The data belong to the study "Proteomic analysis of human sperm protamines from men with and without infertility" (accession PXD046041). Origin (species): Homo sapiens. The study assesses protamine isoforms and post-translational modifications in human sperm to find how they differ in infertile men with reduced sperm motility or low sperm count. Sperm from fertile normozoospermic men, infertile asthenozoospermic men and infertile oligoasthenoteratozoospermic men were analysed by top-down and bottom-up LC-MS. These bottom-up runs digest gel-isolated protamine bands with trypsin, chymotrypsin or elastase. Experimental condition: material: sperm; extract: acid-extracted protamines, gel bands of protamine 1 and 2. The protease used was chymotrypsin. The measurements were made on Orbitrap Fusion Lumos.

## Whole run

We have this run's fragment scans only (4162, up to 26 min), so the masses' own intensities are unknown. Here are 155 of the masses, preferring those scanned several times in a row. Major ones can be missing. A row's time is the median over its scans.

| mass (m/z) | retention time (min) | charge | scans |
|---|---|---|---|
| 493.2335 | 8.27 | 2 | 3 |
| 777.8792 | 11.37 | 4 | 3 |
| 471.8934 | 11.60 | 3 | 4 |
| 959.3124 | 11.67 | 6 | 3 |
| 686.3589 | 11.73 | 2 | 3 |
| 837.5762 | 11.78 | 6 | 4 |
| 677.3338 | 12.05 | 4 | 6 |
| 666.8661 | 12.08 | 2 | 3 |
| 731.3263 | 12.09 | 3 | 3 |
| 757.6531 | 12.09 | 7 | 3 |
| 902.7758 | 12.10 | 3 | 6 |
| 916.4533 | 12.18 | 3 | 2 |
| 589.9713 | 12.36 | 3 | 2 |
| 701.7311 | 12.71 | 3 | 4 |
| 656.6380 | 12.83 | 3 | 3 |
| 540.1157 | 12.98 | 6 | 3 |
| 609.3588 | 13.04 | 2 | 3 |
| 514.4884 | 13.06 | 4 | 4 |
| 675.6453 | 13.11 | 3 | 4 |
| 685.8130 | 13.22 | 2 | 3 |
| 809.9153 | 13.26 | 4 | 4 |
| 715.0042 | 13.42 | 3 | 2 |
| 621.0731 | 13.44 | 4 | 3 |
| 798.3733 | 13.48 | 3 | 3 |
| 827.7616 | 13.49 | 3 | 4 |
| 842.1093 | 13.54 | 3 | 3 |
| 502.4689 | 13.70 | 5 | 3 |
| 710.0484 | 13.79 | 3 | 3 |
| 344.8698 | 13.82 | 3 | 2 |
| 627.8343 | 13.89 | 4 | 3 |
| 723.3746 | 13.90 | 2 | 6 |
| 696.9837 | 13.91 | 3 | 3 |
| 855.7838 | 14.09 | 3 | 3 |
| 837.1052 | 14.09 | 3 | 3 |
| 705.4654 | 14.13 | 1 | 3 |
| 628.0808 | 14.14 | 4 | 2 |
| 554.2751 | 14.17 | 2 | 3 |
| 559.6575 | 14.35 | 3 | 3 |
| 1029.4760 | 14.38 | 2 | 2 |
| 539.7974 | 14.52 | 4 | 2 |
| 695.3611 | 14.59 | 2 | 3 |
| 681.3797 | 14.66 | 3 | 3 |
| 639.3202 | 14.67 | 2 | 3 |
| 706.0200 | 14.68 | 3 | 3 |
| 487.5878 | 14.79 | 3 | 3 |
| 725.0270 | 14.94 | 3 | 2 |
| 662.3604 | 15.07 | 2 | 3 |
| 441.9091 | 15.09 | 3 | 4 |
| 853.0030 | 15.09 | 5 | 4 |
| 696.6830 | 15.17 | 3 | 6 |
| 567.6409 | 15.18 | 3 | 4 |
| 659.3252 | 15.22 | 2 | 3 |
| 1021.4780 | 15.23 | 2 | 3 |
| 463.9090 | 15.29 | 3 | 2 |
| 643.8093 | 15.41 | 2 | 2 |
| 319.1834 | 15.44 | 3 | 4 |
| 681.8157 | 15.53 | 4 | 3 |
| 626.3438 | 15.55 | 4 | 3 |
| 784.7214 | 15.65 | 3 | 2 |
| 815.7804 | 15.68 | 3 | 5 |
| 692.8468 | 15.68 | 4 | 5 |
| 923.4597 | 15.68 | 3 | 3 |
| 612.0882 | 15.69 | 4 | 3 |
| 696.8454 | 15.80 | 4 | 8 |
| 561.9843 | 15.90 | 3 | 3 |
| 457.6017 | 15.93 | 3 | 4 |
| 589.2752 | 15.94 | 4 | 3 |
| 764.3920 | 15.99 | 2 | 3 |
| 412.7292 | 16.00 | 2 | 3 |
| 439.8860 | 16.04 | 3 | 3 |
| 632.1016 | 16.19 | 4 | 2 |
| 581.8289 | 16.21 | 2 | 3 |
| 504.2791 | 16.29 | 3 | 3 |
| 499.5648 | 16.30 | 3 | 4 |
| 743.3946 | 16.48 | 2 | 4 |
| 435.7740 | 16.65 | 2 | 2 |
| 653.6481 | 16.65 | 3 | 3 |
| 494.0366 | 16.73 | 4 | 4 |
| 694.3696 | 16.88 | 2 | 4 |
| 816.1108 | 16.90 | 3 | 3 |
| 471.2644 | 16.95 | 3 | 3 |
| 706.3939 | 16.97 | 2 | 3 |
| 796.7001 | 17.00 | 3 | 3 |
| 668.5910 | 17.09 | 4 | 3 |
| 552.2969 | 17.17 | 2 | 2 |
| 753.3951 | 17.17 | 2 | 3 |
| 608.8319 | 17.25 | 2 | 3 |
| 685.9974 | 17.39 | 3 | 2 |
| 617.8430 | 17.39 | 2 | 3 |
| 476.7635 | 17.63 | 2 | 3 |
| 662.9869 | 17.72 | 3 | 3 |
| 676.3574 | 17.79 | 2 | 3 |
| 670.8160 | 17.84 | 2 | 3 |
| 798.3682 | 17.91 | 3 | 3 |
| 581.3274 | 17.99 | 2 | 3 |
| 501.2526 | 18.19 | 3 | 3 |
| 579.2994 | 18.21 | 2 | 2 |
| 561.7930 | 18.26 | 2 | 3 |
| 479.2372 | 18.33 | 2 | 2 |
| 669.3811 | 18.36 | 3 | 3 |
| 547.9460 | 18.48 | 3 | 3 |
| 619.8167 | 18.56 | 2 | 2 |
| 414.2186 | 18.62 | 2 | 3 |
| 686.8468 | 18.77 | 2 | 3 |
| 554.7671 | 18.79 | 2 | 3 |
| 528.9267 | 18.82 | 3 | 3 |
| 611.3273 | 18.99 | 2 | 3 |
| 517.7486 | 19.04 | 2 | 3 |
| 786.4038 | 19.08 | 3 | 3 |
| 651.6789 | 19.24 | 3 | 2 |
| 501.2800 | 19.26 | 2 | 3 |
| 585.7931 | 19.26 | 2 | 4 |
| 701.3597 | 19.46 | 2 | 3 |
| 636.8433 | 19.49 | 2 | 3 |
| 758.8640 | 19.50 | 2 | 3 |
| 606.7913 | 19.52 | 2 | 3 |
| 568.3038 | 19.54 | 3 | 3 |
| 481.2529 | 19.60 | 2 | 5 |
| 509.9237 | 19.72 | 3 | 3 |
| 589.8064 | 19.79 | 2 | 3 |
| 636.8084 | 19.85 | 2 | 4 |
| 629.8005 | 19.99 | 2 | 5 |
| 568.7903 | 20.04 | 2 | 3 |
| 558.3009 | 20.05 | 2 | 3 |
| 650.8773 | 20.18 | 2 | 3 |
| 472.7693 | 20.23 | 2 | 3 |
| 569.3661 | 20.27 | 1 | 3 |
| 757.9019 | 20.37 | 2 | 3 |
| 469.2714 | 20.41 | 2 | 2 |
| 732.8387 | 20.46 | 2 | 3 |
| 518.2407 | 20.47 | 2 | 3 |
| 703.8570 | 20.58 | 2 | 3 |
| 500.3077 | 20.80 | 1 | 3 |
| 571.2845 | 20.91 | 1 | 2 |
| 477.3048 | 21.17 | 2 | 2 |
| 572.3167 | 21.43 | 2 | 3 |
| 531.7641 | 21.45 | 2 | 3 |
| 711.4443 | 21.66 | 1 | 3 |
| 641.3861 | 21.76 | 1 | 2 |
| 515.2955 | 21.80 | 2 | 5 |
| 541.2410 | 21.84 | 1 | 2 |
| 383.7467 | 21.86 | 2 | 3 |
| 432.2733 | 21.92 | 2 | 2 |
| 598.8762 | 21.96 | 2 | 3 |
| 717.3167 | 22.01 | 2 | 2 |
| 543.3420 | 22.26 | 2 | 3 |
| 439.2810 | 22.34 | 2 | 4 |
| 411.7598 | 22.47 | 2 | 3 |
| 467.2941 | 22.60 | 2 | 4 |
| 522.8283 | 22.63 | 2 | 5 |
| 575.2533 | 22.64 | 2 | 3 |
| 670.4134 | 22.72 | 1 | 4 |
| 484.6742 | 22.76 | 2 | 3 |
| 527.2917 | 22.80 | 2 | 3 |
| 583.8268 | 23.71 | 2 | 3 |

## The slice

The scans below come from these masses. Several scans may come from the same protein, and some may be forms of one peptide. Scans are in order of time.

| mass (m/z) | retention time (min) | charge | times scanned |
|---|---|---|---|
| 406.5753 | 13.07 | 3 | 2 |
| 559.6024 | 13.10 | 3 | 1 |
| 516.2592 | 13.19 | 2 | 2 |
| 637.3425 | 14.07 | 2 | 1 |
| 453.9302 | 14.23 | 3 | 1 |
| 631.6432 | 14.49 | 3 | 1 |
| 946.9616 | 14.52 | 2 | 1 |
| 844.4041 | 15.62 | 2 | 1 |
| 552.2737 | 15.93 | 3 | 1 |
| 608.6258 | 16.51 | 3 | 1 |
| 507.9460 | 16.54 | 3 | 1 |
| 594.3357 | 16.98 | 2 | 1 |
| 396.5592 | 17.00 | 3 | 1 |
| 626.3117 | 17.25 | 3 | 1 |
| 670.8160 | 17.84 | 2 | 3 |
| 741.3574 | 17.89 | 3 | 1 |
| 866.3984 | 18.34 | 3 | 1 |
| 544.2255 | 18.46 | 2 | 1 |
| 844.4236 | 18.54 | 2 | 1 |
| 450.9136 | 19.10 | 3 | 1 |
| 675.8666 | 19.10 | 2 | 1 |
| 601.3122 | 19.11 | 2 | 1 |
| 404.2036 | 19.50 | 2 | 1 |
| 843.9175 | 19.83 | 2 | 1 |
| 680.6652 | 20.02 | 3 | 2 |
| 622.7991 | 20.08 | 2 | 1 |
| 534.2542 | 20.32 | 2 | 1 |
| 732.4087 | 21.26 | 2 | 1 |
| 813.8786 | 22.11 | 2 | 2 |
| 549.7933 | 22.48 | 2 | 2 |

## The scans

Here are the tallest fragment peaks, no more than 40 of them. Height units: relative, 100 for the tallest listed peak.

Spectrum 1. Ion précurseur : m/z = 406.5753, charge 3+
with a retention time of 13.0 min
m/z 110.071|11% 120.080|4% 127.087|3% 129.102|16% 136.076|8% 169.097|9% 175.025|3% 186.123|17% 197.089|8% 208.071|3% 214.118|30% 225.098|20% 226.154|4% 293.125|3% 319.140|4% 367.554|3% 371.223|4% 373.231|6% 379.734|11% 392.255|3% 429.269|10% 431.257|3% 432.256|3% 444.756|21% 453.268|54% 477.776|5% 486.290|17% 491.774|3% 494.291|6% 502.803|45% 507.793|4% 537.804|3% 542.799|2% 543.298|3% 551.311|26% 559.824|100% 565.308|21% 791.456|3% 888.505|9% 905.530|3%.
What each peak is: 905.530: y7+, 453.268: y7++, 502.803: y8++, 559.824: y9++, 214.118: b2+, 791.456: y6-NH3+, 888.505: y7-NH3+, 444.756: y7-NH3++, 494.291: y8-NH3++, 551.311: y9-NH3++, 197.089: b2-NH3+, 186.123: a2+, 226.154: int. PK, 120.080: imm. F
Possible identities:
1. VNVPKTRRTF, 0.90
From: Ribosomal protein eL42-like (RPL36AL, Q969Q0) (or a close relative)

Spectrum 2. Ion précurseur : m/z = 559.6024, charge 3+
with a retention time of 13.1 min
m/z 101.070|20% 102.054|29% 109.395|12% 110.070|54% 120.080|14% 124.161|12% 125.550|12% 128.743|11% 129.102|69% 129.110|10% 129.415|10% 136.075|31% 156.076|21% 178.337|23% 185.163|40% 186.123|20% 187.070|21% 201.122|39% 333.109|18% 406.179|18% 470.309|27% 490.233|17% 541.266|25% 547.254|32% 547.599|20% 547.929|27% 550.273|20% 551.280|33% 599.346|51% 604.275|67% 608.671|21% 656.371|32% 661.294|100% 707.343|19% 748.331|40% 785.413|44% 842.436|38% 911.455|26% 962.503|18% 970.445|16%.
What each peak is: 490.233: y6+, 547.254: y7+, 604.275: y8+, 661.294: y9+, 748.331: y10+, 470.309: b4+, 599.346: b5+, 656.371: b6+, 785.413: b7+, 842.436: b8+, 911.455: b9-H2O+, 187.070: int. EG, 201.122: int. SL, 102.054: imm. E
Possible identities:
1. RSLLEGEGSSGGGGRGGGS, 0.99
From: Keratin, type I cytoskeletal 10 (KRT10, P13645) (or a close relative), a common contaminant

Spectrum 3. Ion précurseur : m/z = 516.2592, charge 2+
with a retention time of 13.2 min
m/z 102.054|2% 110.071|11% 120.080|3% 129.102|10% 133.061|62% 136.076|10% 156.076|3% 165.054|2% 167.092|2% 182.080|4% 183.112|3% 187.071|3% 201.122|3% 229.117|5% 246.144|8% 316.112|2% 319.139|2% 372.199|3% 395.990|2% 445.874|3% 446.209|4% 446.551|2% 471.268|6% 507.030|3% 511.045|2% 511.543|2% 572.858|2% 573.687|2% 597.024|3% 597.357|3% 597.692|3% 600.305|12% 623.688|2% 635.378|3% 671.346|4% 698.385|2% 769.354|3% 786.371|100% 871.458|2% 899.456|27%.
What each peak is: 133.061: y1+, 246.144: y2+, 372.199: b3+, 471.268: b4+, 600.305: b5+, 671.346: b6+, 786.371: b7+, 899.456: b8+, 229.117: y2-NH3+, 871.458: a8+, 187.071: int. AD, 316.112: int. EAD, 102.054: imm. E
Possible identities:
1. RQSVEADIN, 0.99
From: Keratin, type I cytoskeletal 10 (KRT10, P13645) (or a close relative), a common contaminant

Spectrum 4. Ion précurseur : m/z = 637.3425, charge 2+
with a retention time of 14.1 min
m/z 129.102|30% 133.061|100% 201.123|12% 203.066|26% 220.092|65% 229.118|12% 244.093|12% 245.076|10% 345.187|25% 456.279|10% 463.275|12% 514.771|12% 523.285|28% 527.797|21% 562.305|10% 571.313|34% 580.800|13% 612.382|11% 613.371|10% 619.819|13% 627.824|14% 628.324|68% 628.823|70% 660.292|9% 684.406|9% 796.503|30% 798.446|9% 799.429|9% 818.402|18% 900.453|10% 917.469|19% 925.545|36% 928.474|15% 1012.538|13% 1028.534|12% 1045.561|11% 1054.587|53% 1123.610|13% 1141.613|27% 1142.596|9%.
What each peak is: 133.061: y1+, 220.092: y2+, 818.402: y7+, 917.469: y8+, 1045.561: y9+, 523.285: y9++, 580.800: y10++, 229.118: b2+, 456.279: b4+, 612.382: b5+, 796.503: b7+, 925.545: b8+, 463.275: b8++, 1054.587: b9+, 527.797: b9++, 1141.613: b10+, 571.313: b10++, 203.066: y2-NH3+, 1028.534: y9-NH3+, 514.771: y9-NH3++, 1123.610: b10-H2O+, 562.305: b10-H2O++, 201.123: a2+, 628.823: precursor-NH3++
Possible identities:
1. LDKVRALEESN, 0.99
From: Keratin, type I cytoskeletal 10 (KRT10, P13645) (or a close relative), a common contaminant

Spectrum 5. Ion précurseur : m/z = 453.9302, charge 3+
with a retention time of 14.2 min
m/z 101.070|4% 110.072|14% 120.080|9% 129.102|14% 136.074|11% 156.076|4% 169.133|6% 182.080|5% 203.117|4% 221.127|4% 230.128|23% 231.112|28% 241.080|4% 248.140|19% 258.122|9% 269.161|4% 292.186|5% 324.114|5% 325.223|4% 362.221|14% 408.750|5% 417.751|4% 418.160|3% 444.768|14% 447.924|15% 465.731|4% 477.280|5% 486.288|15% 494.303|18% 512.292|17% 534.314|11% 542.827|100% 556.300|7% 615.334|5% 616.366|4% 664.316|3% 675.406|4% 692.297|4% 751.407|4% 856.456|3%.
What each peak is: 269.161: y2+, 675.406: y5+, 444.768: y7++, 494.303: y8++, 542.827: y9++, 362.221: y9+++, 616.366: y10++, 534.314: y9-NH3++, 258.122: b2-H2O+, 101.070: a1+, 248.140: a2+, 447.924: precursor-H2O+++, 110.072: imm. H, 120.080: imm. F
Possible identities:
1. QFPVGRIHRHL, 0.99
From: Histone H2A.Z (H2AZ1, P0C0S5) (or a close relative)

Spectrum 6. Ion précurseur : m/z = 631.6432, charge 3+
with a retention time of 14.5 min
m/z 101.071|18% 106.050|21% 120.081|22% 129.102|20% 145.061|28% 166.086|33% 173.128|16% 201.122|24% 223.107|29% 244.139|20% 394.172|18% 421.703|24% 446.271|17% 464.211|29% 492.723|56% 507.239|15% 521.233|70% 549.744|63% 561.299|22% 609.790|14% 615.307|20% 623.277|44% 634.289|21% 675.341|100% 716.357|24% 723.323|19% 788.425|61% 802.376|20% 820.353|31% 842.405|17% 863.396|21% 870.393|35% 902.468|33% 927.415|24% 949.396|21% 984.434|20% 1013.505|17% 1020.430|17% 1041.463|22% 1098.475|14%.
What each peak is: 106.050: y1+, 446.271: y4+, 561.299: y5+, 675.341: y6+, 788.425: y7+, 902.468: y8+, 145.061: b2+, 615.307: b6+, 716.357: b7+, 863.396: b8+, 609.790: b11++, 802.376: b14++, 1013.505: y9-NH3+, 101.071: imm. Q
Possible identities:
1. SGNEKVTM[Oxidation]QNLNDRLAS, 0.99
From: Keratin, type I cytoskeletal 10 (KRT10, P13645) (or a close relative), a common contaminant

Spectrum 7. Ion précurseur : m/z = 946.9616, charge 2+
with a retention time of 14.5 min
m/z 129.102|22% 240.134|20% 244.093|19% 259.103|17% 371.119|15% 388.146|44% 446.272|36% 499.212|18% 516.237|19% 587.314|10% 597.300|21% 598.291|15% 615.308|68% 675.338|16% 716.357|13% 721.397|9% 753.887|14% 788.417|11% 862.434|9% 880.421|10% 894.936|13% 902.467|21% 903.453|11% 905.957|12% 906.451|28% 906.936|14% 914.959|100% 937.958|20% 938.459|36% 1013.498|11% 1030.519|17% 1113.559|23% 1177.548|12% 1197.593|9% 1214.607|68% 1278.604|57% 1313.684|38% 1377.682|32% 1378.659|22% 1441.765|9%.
The same neutral mass as scan 6, at another charge and at about the same time. The peaks in common include scan 6's b6+, b7+, y4+, y6+, y7+ and y8+.
What each peak is: 446.272: y4+, 675.338: y6+, 788.417: y7+, 902.467: y8+, 1030.519: y9+, 1177.548: y10+, 1278.604: y11+, 1377.682: y12+, 903.453: y16++, 259.103: b3+, 388.146: b4+, 516.237: b5+, 615.308: b6+, 716.357: b7+, 1013.498: y9-NH3+, 1113.559: y10-CH4SO+, 1214.607: y11-CH4SO+, 1313.684: y12-CH4SO+, 1441.765: y13-CH4SO+, 894.936: y16-NH3++, 371.119: b4-NH3+, 499.212: b5-NH3+, 597.300: b6-H2O+, 598.291: b6-NH3+, 587.314: a6+, 914.959: precursor-CH4SO++, 937.958: precursor-H2O++, 938.459: precursor-NH3++, 244.093: int. NE
Possible identities:
1. SGNEKVTM[Oxidation]QNLNDRLAS, 0.99
From: Keratin, type I cytoskeletal 10 (KRT10, P13645) (or a close relative), a common contaminant

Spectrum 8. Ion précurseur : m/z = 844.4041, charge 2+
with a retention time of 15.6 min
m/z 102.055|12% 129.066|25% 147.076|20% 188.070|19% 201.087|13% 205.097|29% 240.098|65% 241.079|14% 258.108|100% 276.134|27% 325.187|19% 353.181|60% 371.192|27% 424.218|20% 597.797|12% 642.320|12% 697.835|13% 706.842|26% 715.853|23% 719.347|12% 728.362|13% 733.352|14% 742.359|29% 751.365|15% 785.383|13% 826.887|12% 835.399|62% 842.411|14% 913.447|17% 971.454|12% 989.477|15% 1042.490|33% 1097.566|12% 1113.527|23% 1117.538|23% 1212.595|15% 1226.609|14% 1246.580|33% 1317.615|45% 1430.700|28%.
What each peak is: 205.097: y1+, 276.134: y2+, 989.477: y8+, 1117.538: y9+, 1246.580: y10+, 1317.615: y11+, 1430.700: y12+, 715.853: y12++, 258.108: b2+, 371.192: b3+, 1097.566: b9+, 1212.595: b10+, 642.320: b11++, 706.842: b12++, 742.359: b13++, 240.098: b2-H2O+, 241.079: b2-NH3+, 353.181: b3-H2O+, 424.218: b4-H2O+, 597.797: b10-H2O++, 697.835: b12-H2O++, 733.352: b13-H2O++, 102.055: a1+, 835.399: precursor-H2O++, 201.087: int. AE
Possible identities:
1. EQLAEQNRKDAEAW, 0.99
From: Keratin, type I cytoskeletal 10 (KRT10, P13645) (or a close relative), a common contaminant

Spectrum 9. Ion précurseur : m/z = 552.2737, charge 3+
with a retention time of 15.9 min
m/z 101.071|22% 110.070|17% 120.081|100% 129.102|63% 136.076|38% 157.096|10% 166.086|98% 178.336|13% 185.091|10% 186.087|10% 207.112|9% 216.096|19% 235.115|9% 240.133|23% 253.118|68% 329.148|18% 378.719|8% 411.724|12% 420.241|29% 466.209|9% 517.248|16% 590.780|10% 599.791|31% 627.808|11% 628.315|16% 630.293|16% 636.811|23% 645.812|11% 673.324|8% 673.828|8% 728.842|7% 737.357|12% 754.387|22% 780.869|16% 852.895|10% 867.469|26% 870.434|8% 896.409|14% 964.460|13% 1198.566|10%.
What each peak is: no assignments
Possible identities: unidentified

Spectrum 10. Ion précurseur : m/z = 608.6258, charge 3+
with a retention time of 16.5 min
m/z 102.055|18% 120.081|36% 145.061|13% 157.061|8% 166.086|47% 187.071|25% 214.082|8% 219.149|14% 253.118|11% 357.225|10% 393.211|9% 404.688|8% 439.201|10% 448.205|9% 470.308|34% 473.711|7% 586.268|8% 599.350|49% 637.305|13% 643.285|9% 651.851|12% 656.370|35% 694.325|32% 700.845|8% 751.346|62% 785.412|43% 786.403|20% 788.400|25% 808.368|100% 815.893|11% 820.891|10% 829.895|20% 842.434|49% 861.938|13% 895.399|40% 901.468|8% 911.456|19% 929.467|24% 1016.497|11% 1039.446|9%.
Relative to scan 2, this peptide measures about 147.07 Da heavier. The peaks in common include that scan's b4+, b5+, b6+, b7+ and b8+. Moved by the same mass: scan 2's y6+ to 637.305 (y7+ here), y7+ to 694.325 (y8+ here), y8+ to 751.346 (y9+ here), y9+ to 808.368 (y10+ here), y10+ to 895.399 (y11+ here).
What each peak is: 166.086: y1+, 253.118: y2+, 637.305: y7+, 694.325: y8+, 751.346: y9+, 808.368: y10+, 404.688: y10++, 895.399: y11+, 448.205: y11++, 1039.446: y13+, 357.225: b3+, 470.308: b4+, 599.350: b5+, 656.370: b6+, 785.412: b7+, 393.211: b7++, 842.434: b8+, 929.467: b9+, 1016.497: b10+, 700.845: b15++, 829.895: b19++, 439.201: y11-H2O++, 911.456: b9-H2O+, 820.891: b19-H2O++, 901.468: a9+, 145.061: int. GS, 187.071: int. EG, 102.055: imm. E, 120.081: imm. F
Possible identities:
1. RSLLEGEGSSGGGGRGGGSF, 0.99
From: Keratin, type I cytoskeletal 10 (KRT10, P13645) (or a close relative), a common contaminant

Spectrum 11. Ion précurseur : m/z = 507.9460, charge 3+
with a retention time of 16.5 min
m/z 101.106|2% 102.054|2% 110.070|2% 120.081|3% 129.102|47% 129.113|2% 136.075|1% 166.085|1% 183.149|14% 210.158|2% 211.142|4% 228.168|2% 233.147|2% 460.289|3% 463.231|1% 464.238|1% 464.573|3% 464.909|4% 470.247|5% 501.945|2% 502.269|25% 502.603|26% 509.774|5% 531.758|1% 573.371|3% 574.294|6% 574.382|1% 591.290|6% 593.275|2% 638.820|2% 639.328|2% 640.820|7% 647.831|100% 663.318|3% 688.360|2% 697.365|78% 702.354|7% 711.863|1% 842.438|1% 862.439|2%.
What each peak is: 233.147: y2+, 460.289: y4+, 573.371: y5+, 862.439: y7+, 509.774: y8++, 574.294: y9++, 647.831: y10++, 697.365: y11++, 228.168: b2+, 638.820: y10-H2O++, 639.328: y10-NH3++, 688.360: y11-H2O++, 210.158: b2-H2O+, 211.142: b2-NH3+, 101.106: a1+, 501.945: precursor-H2O+++, 502.269: precursor-NH3+++, 102.054: imm. E, 120.081: imm. F, 129.113: imm. R, 502.603: precursor-NH3+++ 13C
Possible identities:
1. KVFERC[Carbamidomethyl]ELARTL, 0.99
From: Lysozyme C (LYZ, P61626)

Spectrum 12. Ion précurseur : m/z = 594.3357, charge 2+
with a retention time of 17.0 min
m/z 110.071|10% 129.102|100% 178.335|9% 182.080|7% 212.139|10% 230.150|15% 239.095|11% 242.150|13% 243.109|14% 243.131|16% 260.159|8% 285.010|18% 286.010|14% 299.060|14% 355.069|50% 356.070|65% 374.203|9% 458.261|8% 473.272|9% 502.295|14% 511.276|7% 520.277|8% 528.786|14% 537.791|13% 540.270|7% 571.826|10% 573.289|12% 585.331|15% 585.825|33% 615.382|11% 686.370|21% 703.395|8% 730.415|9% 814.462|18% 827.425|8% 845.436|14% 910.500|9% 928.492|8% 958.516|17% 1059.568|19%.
What each peak is: 260.159: y2+, 374.203: y3+, 502.295: y4+, 615.382: y5+, 730.415: y6+, 845.436: y7+, 958.516: y8+, 1059.568: y9+, 230.150: b2+, 458.261: b4+, 573.289: b5+, 686.370: b6+, 814.462: b7+, 928.492: b8+, 528.786: b9++, 242.150: y2-H2O+, 243.131: y2-NH3+, 827.425: y7-H2O+, 212.139: b2-H2O+, 910.500: b8-H2O+, 520.277: b9-NH3++, 585.331: precursor-H2O++, 585.825: precursor-NH3++, 243.109: int. NQ
Possible identities:
1. KTIDDLKNQI, 0.99
From: Keratin, type I cytoskeletal 10 (KRT10, P13645) (or a close relative), a common contaminant

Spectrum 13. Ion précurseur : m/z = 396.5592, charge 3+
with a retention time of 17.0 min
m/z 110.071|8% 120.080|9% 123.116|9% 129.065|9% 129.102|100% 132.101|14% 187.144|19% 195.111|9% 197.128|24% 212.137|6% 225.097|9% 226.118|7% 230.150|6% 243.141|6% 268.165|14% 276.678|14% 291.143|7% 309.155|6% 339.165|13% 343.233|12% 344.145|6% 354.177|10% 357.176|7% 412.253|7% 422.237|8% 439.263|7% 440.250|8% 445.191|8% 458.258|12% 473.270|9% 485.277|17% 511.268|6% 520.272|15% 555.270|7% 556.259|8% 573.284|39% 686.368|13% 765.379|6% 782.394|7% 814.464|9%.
The same neutral mass as scan 12, at another charge and at about the same time. The peaks in common include that scan's b2+, b4+, b5+, b6+ and b7+.
What each peak is: 132.101: y1+, 230.150: b2+, 343.233: b3+, 458.258: b4+, 573.284: b5+, 686.368: b6+, 814.464: b7+, 357.176: y3-NH3+, 243.141: y4-NH3++, 212.137: b2-H2O+, 440.250: b4-H2O+, 555.270: b5-H2O+, 556.259: b5-NH3+, 520.272: b9-NH3++, 344.145: int. IDD, 445.191: int. TIDD
Possible identities:
1. KTIDDLKNQI, 0.99
From: Keratin, type I cytoskeletal 10 (KRT10, P13645) (or a close relative), a common contaminant

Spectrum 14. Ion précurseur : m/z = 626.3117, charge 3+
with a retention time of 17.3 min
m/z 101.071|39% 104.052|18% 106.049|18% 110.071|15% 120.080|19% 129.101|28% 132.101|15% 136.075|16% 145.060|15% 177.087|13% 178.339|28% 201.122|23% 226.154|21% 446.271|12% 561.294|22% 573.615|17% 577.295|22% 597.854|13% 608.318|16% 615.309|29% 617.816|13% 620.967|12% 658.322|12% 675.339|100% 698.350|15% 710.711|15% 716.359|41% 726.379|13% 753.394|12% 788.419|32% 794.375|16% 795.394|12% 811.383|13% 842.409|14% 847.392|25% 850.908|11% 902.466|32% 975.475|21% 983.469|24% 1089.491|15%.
Against scan 6, this peptide measures about 15.99 Da lighter. Recurring here: that scan's b6+, b7+, y1+, y4+, y5+, y6+, y7+ and y8+. Moved by the same mass, divided by the ion's charge: that scan's b8+ to 847.392, b14++ to 794.375.
What each peak is: 106.049: y1+, 177.087: y2+, 446.271: y4+, 561.294: y5+, 675.339: y6+, 788.419: y7+, 902.466: y8+, 145.060: b2+, 615.309: b6+, 716.359: b7+, 847.392: b8+, 1089.491: b10+, 794.375: b14++, 850.908: b15++, 658.322: y6-NH3+, 698.350: b7-H2O+, 842.409: b15-NH3++, 201.122: int. VT, 101.071: imm. Q, 104.052: imm. M
Possible identities:
1. SGNEKVTMQNLNDRLAS, 0.99
From: Keratin, type I cytoskeletal 10 (KRT10, P13645) (or a close relative), a common contaminant

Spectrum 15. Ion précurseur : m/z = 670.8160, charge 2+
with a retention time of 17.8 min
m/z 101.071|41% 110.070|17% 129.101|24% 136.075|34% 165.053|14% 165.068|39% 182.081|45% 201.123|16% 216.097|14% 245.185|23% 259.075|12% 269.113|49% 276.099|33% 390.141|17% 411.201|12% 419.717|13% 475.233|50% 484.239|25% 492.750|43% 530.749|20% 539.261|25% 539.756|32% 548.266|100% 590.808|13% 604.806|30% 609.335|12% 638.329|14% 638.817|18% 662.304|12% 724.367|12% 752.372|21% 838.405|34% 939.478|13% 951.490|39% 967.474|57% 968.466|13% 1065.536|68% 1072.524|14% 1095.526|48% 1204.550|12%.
What each peak is: 182.081: y1+, 269.113: y2+, 609.335: y5+, 724.367: y6+, 838.405: y7+, 951.490: y8+, 1065.536: y9+, 276.099: b2+, 390.141: b3+, 1072.524: b9+, 259.075: b2-NH3+, 638.817: precursor-CH4SO++, 662.304: precursor-NH3++, 101.071: imm. Q, 136.075: imm. Y
Possible identities:
1. M[Oxidation]QNLNDRLASY, 0.99
From: Keratin, type I cytoskeletal 10 (KRT10, P13645) (or a close relative), a common contaminant

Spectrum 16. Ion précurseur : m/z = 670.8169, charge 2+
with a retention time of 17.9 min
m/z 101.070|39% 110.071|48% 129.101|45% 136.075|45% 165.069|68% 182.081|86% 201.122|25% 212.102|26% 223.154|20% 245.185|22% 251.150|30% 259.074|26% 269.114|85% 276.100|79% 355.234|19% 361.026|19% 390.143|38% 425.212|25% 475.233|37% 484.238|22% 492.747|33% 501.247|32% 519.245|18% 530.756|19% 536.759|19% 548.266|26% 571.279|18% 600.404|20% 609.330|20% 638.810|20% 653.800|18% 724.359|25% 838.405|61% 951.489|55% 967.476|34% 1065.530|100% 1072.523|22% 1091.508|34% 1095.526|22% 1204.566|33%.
The same precursor as scan 15 and at about the same time. The peaks in common include that scan's b9+, y1+, y2+, y5+, y6+, y7+, y8+ and y9+.
What each peak is: 182.081: y1+, 269.114: y2+, 609.330: y5+, 724.359: y6+, 838.405: y7+, 951.489: y8+, 1065.530: y9+, 276.100: b2+, 390.143: b3+, 501.247: b8++, 1072.523: b9+, 536.759: b9++, 212.102: b2-CH4SO+, 259.074: b2-NH3+, 571.279: b10-H2O++, 101.070: imm. Q, 136.075: imm. Y
Possible identities:
1. M[Oxidation]QNLNDRLASY, 0.99
From: Keratin, type I cytoskeletal 10 (KRT10, P13645) (or a close relative), a common contaminant

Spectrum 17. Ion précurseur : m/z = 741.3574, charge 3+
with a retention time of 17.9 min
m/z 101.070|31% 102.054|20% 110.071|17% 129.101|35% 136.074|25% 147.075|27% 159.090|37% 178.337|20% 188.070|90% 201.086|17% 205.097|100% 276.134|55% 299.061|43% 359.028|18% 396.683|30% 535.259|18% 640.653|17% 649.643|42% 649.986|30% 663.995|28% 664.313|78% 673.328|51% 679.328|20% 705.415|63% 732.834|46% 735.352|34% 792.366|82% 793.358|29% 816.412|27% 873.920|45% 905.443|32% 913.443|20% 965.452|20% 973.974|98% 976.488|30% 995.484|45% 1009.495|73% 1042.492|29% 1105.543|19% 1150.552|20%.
Relative to scan 8, the neutral mass is about 534.26 Da heavier. Recurring here: scan 8's y1+ and y2+. Shifted by that mass, divided by the ion's charge: that scan's b2+ to 792.366 (b6+ here), b3+ to 905.443 (b7+ here), b12++ to 973.974 (b16++ here), b13++ to 1009.495 (b17++ here).
What each peak is: 205.097: y1+, 276.134: y2+, 535.259: b4+, 664.313: b5+, 792.366: b6+, 396.683: b6++, 905.443: b7+, 976.488: b8+, 1105.543: b9+, 816.412: b13++, 873.920: b14++, 973.974: b16++, 1009.495: b17++, 965.452: b16-NH3++, 735.352: precursor-H2O+++, 201.086: int. AE, 101.070: imm. Q, 102.054: imm. E, 136.074: imm. Y, 159.090: imm. W
Possible identities:
1. RSQYEQLAEQNRKDAEAW, 0.99
From: Keratin, type I cytoskeletal 10 (KRT10, P13645) (or a close relative), a common contaminant

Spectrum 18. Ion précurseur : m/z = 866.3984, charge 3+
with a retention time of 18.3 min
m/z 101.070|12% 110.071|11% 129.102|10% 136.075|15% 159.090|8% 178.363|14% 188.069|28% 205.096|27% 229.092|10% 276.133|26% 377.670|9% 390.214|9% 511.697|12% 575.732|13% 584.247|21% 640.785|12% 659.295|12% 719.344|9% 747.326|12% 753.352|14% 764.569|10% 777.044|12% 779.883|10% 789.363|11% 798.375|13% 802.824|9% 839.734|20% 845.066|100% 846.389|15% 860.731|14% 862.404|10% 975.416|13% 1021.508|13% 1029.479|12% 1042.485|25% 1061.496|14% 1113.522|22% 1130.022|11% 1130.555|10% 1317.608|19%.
Compared with scan 17, this peptide measures about 375.12 Da heavier. The peaks in common include that scan's y1+ and y2+. Shifted by that mass, divided by the ion's charge: that scan's b6++ to 584.247 (b9++ here), b14++ to 1061.496 (b17++ here).
What each peak is: 205.096: y1+, 276.133: y2+, 719.344: y6+, 1317.608: y11+, 779.883: y13++, 229.092: b2+, 747.326: b6+, 584.247: b9++, 640.785: b10++, 1061.496: b17++, 846.389: b7-CH4SO+, 511.697: b8-NH3++, 575.732: b9-NH3++, 845.066: precursor-CH4SO+++, 860.731: precursor-NH3+++, 101.070: imm. Q, 136.075: imm. Y, 159.090: imm. W
Possible identities:
1. NNM[Oxidation]RSQYEQLAEQNRKDAEAW, 0.90
From: Keratin, type I cytoskeletal 10 (KRT10, P13645) (or a close relative), a common contaminant

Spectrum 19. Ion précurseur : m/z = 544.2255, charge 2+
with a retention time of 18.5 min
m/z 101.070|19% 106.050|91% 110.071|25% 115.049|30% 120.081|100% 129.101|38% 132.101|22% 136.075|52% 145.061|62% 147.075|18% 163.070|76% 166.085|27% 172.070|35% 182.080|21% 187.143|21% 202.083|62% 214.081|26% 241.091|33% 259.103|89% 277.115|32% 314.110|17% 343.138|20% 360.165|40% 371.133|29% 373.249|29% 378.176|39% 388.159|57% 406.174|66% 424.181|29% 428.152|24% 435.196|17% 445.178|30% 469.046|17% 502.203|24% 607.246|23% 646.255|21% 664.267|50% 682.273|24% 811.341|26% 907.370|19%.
What each peak is: 106.050: y1+, 163.070: y2+, 277.115: y4+, 424.181: y5+, 682.273: y9+, 115.049: b2+, 172.070: b3+, 259.103: b4+, 406.174: b5+, 664.267: b9+, 811.341: b10+, 145.061: y2-H2O+, 202.083: y3-H2O+, 607.246: y8-H2O+, 241.091: b4-H2O+, 388.159: b5-H2O+, 445.178: b6-H2O+, 502.203: b7-H2O+, 646.255: b9-H2O+, 907.370: b12-H2O+, 378.176: a5+, 120.081: imm. F
Possible identities:
1. GGGSFGGGSFGGGS, 0.98
From: Keratin, type I cytoskeletal 10 (KRT10, P13645) (or a close relative), a common contaminant

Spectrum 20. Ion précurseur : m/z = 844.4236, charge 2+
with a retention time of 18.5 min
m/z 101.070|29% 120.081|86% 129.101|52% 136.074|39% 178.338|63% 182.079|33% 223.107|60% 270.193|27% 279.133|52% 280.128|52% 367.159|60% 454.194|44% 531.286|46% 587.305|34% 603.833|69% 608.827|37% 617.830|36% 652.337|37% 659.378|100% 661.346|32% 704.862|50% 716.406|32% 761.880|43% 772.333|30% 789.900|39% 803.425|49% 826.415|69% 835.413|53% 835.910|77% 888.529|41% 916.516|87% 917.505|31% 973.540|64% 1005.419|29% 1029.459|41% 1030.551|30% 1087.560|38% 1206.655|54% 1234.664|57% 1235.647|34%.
What each peak is: 223.107: y2+, 280.128: y3+, 367.159: y4+, 454.194: y5+, 772.333: y9+, 1029.459: y12+, 270.193: b2+, 531.286: b5+, 659.378: b6+, 716.406: b7+, 803.425: b8+, 916.516: b9+, 973.540: b10+, 1030.551: b11+, 1234.664: b13+, 617.830: b13++, 661.346: b14++, 704.862: b15++, 761.880: b17++, 608.827: b13-H2O++, 652.337: b14-H2O++, 1206.655: a13+, 835.413: precursor-H2O++, 835.910: precursor-NH3++, 120.081: imm. F
Possible identities:
1. RISSSKGSLGGGFSSGGF, 0.99
From: Keratin, type I cytoskeletal 10 (KRT10, P13645) (or a close relative), a common contaminant

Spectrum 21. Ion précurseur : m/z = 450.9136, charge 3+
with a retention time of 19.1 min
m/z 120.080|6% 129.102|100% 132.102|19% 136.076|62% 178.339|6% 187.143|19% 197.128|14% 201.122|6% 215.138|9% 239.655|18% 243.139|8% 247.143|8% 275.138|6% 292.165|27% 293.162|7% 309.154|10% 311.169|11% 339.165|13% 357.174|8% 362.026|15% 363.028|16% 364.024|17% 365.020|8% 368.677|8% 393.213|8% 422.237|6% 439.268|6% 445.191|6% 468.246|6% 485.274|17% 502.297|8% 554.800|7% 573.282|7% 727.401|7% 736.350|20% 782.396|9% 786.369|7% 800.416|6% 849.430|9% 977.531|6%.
Relative to scan 12, this peptide measures about 163.06 Da heavier. The peaks in common include scan 12's y4+. Shifted by that mass: scan 12's b2+ to 393.213 (b3+ here), b5+ to 736.350 (b6+ here), b6+ to 849.430 (b7+ here), b7+ to 977.531 (b8+ here).
What each peak is: 132.102: y1+, 502.297: y4+, 292.165: b2+, 393.213: b3+, 311.169: b5++, 736.350: b6+, 368.677: b6++, 849.430: b7+, 977.531: b8+, 357.174: y3-NH3+, 485.274: y4-NH3+, 275.138: b2-NH3+, 445.191: int. TIDD, 136.076: imm. Y
Possible identities:
1. YKTIDDLKNQI, 0.98
From: Keratin, type I cytoskeletal 10 (KRT10, P13645) (or a close relative), a common contaminant

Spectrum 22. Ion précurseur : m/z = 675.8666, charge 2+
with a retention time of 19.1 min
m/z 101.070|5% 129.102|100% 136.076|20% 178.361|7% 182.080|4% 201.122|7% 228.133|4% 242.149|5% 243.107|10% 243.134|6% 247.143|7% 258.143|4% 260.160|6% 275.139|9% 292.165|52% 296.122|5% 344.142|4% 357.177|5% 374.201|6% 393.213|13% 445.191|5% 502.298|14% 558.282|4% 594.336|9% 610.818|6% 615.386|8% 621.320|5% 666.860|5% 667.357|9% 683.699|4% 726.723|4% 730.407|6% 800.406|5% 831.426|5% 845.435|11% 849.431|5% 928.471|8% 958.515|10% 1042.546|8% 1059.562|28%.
Same neutral mass as scan 21, at another charge and at about the same time. Recurring here: scan 21's b2+, b3+, b7+ and y4+.
What each peak is: 260.160: y2+, 374.201: y3+, 502.298: y4+, 615.386: y5+, 730.407: y6+, 845.435: y7+, 958.515: y8+, 1059.562: y9+, 594.336: y10++, 292.165: b2+, 393.213: b3+, 621.320: b5+, 849.431: b7+, 242.149: y2-H2O+, 243.134: y2-NH3+, 357.177: y3-NH3+, 1042.546: y9-NH3+, 275.139: b2-NH3+, 831.426: b7-H2O+, 666.860: precursor-H2O++, 667.357: precursor-NH3++, 243.107: int. NQ, 344.142: int. IDD, 445.191: int. TIDD, 101.070: imm. Q, 136.076: imm. Y
Possible identities:
1. YKTIDDLKNQI, 0.99
From: Keratin, type I cytoskeletal 10 (KRT10, P13645) (or a close relative), a common contaminant

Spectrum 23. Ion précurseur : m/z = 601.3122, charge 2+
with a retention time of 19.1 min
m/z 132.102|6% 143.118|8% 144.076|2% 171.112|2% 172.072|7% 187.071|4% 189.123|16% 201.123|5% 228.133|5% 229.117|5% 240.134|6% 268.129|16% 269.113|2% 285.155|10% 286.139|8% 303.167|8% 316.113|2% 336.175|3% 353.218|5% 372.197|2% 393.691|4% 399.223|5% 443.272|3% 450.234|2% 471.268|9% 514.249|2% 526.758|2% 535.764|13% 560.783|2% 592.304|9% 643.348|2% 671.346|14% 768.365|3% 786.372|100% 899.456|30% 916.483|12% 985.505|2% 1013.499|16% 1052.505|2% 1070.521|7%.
Relative to scan 3, the neutral mass is about 170.11 Da heavier. Recurring here: scan 3's b3+, b4+, b6+, b7+ and b8+. Shifted by that mass: scan 3's y1+ to 303.167 (y3+ here).
What each peak is: 132.102: y1+, 189.123: y2+, 303.167: y3+, 372.197: b3+, 471.268: b4+, 671.346: b6+, 336.175: b6++, 786.372: b7+, 393.691: b7++, 899.456: b8+, 450.234: b8++, 1013.499: b9+, 1070.521: b10+, 535.764: b10++, 171.112: y2-H2O+, 285.155: y3-H2O+, 286.139: y3-NH3+, 399.223: y4-NH3+, 514.249: y5-NH3+, 768.365: b7-H2O+, 1052.505: b10-H2O+, 526.758: b10-H2O++, 443.272: a4+, 643.348: a6+, 985.505: a9+, 592.304: precursor-H2O++, 144.076: int. NG-CO, 172.072: int. NG, 187.071: int. AD, 201.123: int. VE-CO, 228.133: int. IN, 229.117: int. VE, 316.113: int. EAD
Possible identities:
1. RQSVEADINGL, 0.99
From: Keratin, type I cytoskeletal 10 (KRT10, P13645) (or a close relative), a common contaminant

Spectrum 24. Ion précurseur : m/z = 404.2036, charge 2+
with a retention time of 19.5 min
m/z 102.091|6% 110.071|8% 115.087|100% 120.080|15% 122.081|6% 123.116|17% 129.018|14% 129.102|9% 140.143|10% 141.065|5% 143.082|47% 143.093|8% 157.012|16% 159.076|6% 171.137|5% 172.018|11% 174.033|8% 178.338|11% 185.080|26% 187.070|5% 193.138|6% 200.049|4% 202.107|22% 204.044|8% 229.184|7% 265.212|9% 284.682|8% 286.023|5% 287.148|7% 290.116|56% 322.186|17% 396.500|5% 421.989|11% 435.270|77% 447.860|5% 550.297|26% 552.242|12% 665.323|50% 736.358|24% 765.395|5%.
What each peak is: 435.270: y3+, 550.297: y4+, 665.323: y5+, 736.358: y6+, 143.082: b2+, 115.087: a2+, 159.076: int. AD-CO, 187.070: int. AD, 120.080: imm. F
Possible identities:
1. AADDFRL, 0.99
From: Keratin, type I cytoskeletal 10 (KRT10, P13645) (or a close relative), a common contaminant

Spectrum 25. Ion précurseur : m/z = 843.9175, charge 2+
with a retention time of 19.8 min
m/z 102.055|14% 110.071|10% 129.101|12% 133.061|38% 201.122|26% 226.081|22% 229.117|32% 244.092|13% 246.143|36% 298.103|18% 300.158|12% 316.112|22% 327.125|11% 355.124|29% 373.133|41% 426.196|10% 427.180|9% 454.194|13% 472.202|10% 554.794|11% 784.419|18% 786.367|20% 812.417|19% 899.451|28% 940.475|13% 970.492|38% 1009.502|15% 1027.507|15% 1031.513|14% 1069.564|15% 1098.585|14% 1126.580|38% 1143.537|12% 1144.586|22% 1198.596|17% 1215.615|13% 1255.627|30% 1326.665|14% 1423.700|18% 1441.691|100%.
Against scan 3, the neutral mass is about 655.32 Da heavier. Shared peaks include that scan's y1+ and y2+. Moved by the same mass: that scan's b3+ to 1027.507 (b9+ here), b4+ to 1126.580 (b10+ here), b5+ to 1255.627 (b11+ here), b6+ to 1326.665 (b12+ here), b7+ to 1441.691 (b13+ here).
What each peak is: 133.061: y1+, 246.143: y2+, 1031.513: y9+, 1144.586: y10+, 1215.615: y11+, 244.092: b2+, 373.133: b3+, 472.202: b4+, 812.417: b7+, 940.475: b8+, 1027.507: b9+, 1126.580: b10+, 1255.627: b11+, 1326.665: b12+, 1441.691: b13+, 229.117: y2-NH3+, 1198.596: y11-NH3+, 226.081: b2-H2O+, 355.124: b3-H2O+, 454.194: b4-H2O+, 1009.502: b9-H2O+, 554.794: b10-H2O++, 1423.700: b13-H2O+, 102.055: a1+, 1098.585: a10+, 298.103: int. EAD-H2O, 316.112: int. EAD
Possible identities:
1. ENEVALRQSVEADIN, 0.99
From: Keratin, type I cytoskeletal 10 (KRT10, P13645) (or a close relative), a common contaminant

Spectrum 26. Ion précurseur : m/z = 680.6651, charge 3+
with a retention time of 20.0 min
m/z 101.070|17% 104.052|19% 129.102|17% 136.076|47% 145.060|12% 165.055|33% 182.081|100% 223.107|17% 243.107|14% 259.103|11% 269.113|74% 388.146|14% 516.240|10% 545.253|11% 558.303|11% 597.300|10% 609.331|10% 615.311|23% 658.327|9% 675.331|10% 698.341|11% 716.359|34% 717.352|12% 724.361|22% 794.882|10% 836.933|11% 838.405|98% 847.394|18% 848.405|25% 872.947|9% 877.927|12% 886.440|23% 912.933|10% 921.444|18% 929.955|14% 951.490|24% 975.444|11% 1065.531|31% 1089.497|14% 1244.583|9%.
Compared with scan 14, the neutral mass is about 163.06 Da heavier. Recurring here: that scan's b2+, b6+, b7+, b8+ and b10+. Shifted by that mass: scan 14's y1+ to 269.113 (y2+ here), y4+ to 609.331 (y5+ here), y5+ to 724.361 (y6+ here), y6+ to 838.405 (y7+ here), y7+ to 951.490 (y8+ here).
What each peak is: 182.081: y1+, 269.113: y2+, 609.331: y5+, 724.361: y6+, 838.405: y7+, 951.490: y8+, 1065.531: y9+, 597.300: y10++, 145.060: b2+, 259.103: b3+, 388.146: b4+, 516.240: b5+, 615.311: b6+, 716.359: b7+, 847.394: b8+, 1089.497: b10+, 545.253: b10++, 886.440: b16++, 929.955: b17++, 698.341: b7-H2O+, 877.927: b16-NH3++, 921.444: b17-NH3++, 243.107: int. QN, 101.070: imm. Q, 104.052: imm. M, 136.076: imm. Y
Possible identities:
1. SGNEKVTMQNLNDRLASY, 0.99
From: Keratin, type I cytoskeletal 10 (KRT10, P13645) (or a close relative), a common contaminant

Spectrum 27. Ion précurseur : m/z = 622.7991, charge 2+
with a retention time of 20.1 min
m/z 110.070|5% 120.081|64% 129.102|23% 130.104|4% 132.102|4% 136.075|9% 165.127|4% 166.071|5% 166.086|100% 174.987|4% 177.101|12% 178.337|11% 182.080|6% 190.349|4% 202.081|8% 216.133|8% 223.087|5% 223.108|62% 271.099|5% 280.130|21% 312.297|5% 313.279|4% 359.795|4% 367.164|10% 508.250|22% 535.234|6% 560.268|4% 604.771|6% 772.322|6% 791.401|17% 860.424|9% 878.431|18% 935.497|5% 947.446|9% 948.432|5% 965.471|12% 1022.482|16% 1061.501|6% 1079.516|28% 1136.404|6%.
Relative to scan 20, the neutral mass is about 443.25 Da lighter. Shared peaks include that scan's y2+, y3+, y4+ and y9+. Moved by the same mass: scan 20's b6+ to 216.133 (b2+ here), b13+ to 791.401 (b9+ here).
What each peak is: 166.086: y1+, 223.108: y2+, 280.130: y3+, 367.164: y4+, 772.322: y9+, 216.133: b2+, 791.401: b9+, 878.431: b10+, 965.471: b11+, 1022.482: b12+, 1079.516: b13+, 860.424: b10-H2O+, 947.446: b11-H2O+, 948.432: b11-NH3+, 1061.501: b13-H2O+, 202.081: int. SGG, 120.081: imm. F
Possible identities:
1. SKGSLGGGFSSGGF, 0.99
From: Keratin, type I cytoskeletal 10 (KRT10, P13645) (or a close relative), a common contaminant

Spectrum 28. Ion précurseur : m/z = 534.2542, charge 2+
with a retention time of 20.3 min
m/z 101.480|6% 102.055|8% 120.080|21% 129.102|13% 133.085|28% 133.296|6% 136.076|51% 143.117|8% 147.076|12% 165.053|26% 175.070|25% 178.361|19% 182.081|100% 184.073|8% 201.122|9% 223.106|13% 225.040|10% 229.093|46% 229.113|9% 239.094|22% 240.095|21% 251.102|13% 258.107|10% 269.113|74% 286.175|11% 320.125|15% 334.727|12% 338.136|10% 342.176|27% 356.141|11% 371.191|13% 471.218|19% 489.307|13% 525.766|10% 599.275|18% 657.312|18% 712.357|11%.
What each peak is: 182.081: y1+, 269.113: y2+, 356.141: y3+, 229.093: b2+, 342.176: b3+, 471.218: b4+, 599.275: b5+, 712.357: b6+, 251.102: y2-H2O+, 338.136: y3-H2O+, 147.076: int. SS-CO, 175.070: int. SS, 201.122: int. IS, 240.095: int. EQ-H2O, 258.107: int. EQ, 371.191: int. IEQ, 102.055: imm. E, 136.076: imm. Y
Possible identities:
1. NNIEQISSY, 0.99
From: Keratin, type I cytoskeletal 10 (KRT10, P13645) (or a close relative), a common contaminant

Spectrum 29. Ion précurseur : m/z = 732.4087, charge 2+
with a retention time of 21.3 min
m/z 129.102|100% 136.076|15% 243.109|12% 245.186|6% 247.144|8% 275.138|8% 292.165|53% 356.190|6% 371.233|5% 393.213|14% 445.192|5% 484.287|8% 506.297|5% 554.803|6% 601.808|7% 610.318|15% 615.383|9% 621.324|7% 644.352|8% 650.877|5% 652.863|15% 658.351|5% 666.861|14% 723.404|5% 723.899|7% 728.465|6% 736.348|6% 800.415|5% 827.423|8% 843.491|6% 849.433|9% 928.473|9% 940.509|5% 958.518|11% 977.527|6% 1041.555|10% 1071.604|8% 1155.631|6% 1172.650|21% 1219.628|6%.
Compared with scan 21, this peptide measures about 113.08 Da heavier. The peaks in common include that scan's b2+, b3+, b6+, b7+ and b8+. Shifted by that mass: scan 21's y1+ to 245.186 (y2+ here), y4+ to 615.383 (y5+ here).
What each peak is: 245.186: y2+, 615.383: y5+, 728.465: y6+, 843.491: y7+, 958.518: y8+, 1071.604: y9+, 1172.650: y10+, 650.877: y11++, 292.165: b2+, 393.213: b3+, 506.297: b4+, 621.324: b5+, 736.348: b6+, 849.433: b7+, 977.527: b8+, 1219.628: b10+, 610.318: b10++, 666.861: b11++, 940.509: y8-H2O+, 1155.631: y10-NH3+, 275.138: b2-NH3+, 601.808: b10-NH3++, 658.351: b11-NH3++, 723.404: precursor-H2O++, 723.899: precursor-NH3++, 243.109: int. NQ, 356.190: int. NQI, 445.192: int. TIDD, 484.287: int. LKNQ, 136.076: imm. Y
Possible identities:
1. YKTIDDLKNQIL, 0.99
From: Keratin, type I cytoskeletal 10 (KRT10, P13645) (or a close relative), a common contaminant

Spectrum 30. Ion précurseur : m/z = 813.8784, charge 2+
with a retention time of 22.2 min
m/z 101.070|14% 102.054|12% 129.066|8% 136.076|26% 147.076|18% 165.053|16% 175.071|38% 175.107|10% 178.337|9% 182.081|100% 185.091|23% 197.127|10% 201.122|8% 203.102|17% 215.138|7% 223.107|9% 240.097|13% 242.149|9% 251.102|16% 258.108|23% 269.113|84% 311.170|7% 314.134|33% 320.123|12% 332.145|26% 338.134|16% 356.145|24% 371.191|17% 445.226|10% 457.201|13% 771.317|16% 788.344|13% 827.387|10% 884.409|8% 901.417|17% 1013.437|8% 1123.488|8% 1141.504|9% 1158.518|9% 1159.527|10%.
Compared with scan 28, the neutral mass is about 559.25 Da heavier. Shared peaks include scan 28's y1+, y2+ and y3+. Moved by the same mass: scan 28's b2+ to 788.344 (b7+ here), b3+ to 901.417 (b8+ here), b5+ to 1158.518 (b10+ here).
What each peak is: 182.081: y1+, 269.113: y2+, 356.145: y3+, 203.102: b2+, 332.145: b3+, 445.226: b4+, 788.344: b7+, 901.417: b8+, 1158.518: b10+, 251.102: y2-H2O+, 338.134: y3-H2O+, 185.091: b2-H2O+, 314.134: b3-H2O+, 771.317: b7-NH3+, 1013.437: b9-NH3+, 1141.504: b10-NH3+, 175.107: a2+, 147.076: int. SS-CO, 175.071: int. SS, 201.122: int. IS, 240.097: int. EQ-H2O, 242.149: int. QI, 258.108: int. EQ, 371.191: int. IEQ, 457.201: int. IDNN, 101.070: imm. Q, 102.054: imm. E, 136.076: imm. Y, 1159.527: b10+ 13C
Possible identities:
1. TTEIDNNIEQISSY, 0.99
From: Keratin, type I cytoskeletal 10 (KRT10, P13645) (or a close relative), a common contaminant

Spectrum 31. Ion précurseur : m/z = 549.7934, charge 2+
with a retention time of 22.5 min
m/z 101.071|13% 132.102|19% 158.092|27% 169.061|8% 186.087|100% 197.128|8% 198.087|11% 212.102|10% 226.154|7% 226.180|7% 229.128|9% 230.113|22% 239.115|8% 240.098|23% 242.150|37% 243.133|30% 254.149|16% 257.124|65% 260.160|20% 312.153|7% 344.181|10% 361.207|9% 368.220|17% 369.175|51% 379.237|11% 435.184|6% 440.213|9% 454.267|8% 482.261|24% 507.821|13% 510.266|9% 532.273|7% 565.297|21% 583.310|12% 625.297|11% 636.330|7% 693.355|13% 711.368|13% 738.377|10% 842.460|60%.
What each peak is: 132.102: y1+, 260.160: y2+, 361.207: y3+, 842.460: y8+, 186.087: b2+, 257.124: b3+, 510.266: b6+, 625.297: b7+, 738.377: b8+, 242.150: y2-H2O+, 243.133: y2-NH3+, 344.181: y3-NH3+, 169.061: b2-NH3+, 239.115: b3-H2O+, 240.098: b3-NH3+, 158.092: a2+, 229.128: a3+, 212.102: int. TQ-H2O, 230.113: int. TQ, 254.149: int. PGV, 369.175: int. PGVD, 482.261: int. PGVDL, 583.310: int. PGVDLT, 101.071: imm. Q
Possible identities:
1. NAAPGVDLTQL, 0.99
From: Keratin, type I cytoskeletal 10 (KRT10, P13645) (or a close relative), a common contaminant

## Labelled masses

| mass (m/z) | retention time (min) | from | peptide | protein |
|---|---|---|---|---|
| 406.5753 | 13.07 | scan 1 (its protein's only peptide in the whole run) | VNVPKTRRTF | RPL36AL (or a close relative) (rests on one peptide) |
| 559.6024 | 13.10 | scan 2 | RSLLEGEGSSGGGGRGGGS | KRT10 (or a close relative), a contaminant |
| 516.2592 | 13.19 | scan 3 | RQSVEADIN | KRT10 (or a close relative), a contaminant |
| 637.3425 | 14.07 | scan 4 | LDKVRALEESN | KRT10 (or a close relative), a contaminant |
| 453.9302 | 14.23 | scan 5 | QFPVGRIHRHL | H2AZ1 (or a close relative) |
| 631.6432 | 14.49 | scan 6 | SGNEKVTM[Oxidation]QNLNDRLAS | KRT10 (or a close relative), a contaminant |
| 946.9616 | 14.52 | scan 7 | SGNEKVTM[Oxidation]QNLNDRLAS | KRT10 (or a close relative), a contaminant |
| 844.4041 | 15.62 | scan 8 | EQLAEQNRKDAEAW | KRT10 (or a close relative), a contaminant |
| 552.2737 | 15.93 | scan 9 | unassigned | - |
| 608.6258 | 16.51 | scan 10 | RSLLEGEGSSGGGGRGGGSF | KRT10 (or a close relative), a contaminant |
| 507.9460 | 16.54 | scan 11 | KVFERC[Carbamidomethyl]ELARTL | LYZ |
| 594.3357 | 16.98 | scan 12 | KTIDDLKNQI | KRT10 (or a close relative), a contaminant |
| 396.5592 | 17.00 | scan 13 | KTIDDLKNQI | KRT10 (or a close relative), a contaminant |
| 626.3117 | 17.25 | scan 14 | SGNEKVTMQNLNDRLAS | KRT10 (or a close relative), a contaminant |
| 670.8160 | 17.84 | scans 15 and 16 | M[Oxidation]QNLNDRLASY | KRT10 (or a close relative), a contaminant |
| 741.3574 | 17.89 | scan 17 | RSQYEQLAEQNRKDAEAW | KRT10 (or a close relative), a contaminant |
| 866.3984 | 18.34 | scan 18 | NNM[Oxidation]RSQYEQLAEQNRKDAEAW | KRT10 (or a close relative), a contaminant |
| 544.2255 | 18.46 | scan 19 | GGGSFGGGSFGGGS | KRT10 (or a close relative), a contaminant |
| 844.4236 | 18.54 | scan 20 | RISSSKGSLGGGFSSGGF | KRT10 (or a close relative), a contaminant |
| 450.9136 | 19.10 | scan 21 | YKTIDDLKNQI | KRT10 (or a close relative), a contaminant |
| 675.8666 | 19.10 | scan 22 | YKTIDDLKNQI | KRT10 (or a close relative), a contaminant |
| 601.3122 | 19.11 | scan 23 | RQSVEADINGL | KRT10 (or a close relative), a contaminant |
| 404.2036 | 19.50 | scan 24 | AADDFRL | KRT10 (or a close relative), a contaminant |
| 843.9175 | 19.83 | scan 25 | ENEVALRQSVEADIN | KRT10 (or a close relative), a contaminant |
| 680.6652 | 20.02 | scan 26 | SGNEKVTMQNLNDRLASY | KRT10 (or a close relative), a contaminant |
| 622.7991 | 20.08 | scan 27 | SKGSLGGGFSSGGF | KRT10 (or a close relative), a contaminant |
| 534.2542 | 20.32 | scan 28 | NNIEQISSY | KRT10 (or a close relative), a contaminant |
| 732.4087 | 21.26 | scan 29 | YKTIDDLKNQIL | KRT10 (or a close relative), a contaminant |
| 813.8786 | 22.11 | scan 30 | TTEIDNNIEQISSY | KRT10 (or a close relative), a contaminant |
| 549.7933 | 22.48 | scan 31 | NAAPGVDLTQL | KRT10 (or a close relative), a contaminant |

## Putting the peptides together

- Scans 2, 3, 4, 6, 7, 8, 10, 12, 13, 14, 15, 16, 17, 18, 19, 20, 21, 22, 23, 24, 25, 26, 27, 28, 29, 30 and 31: 22 peptides of Keratin, type I cytoskeletal 10 (KRT10, P13645), a common contaminant. These scans cover residues 35-52, 103-116, 143-171, 200-211, 230-236, 239-255, 307-317, 319-339, 348-361 and 450-469 of its 584 residues. 6 of the peptides could also come from a close relative.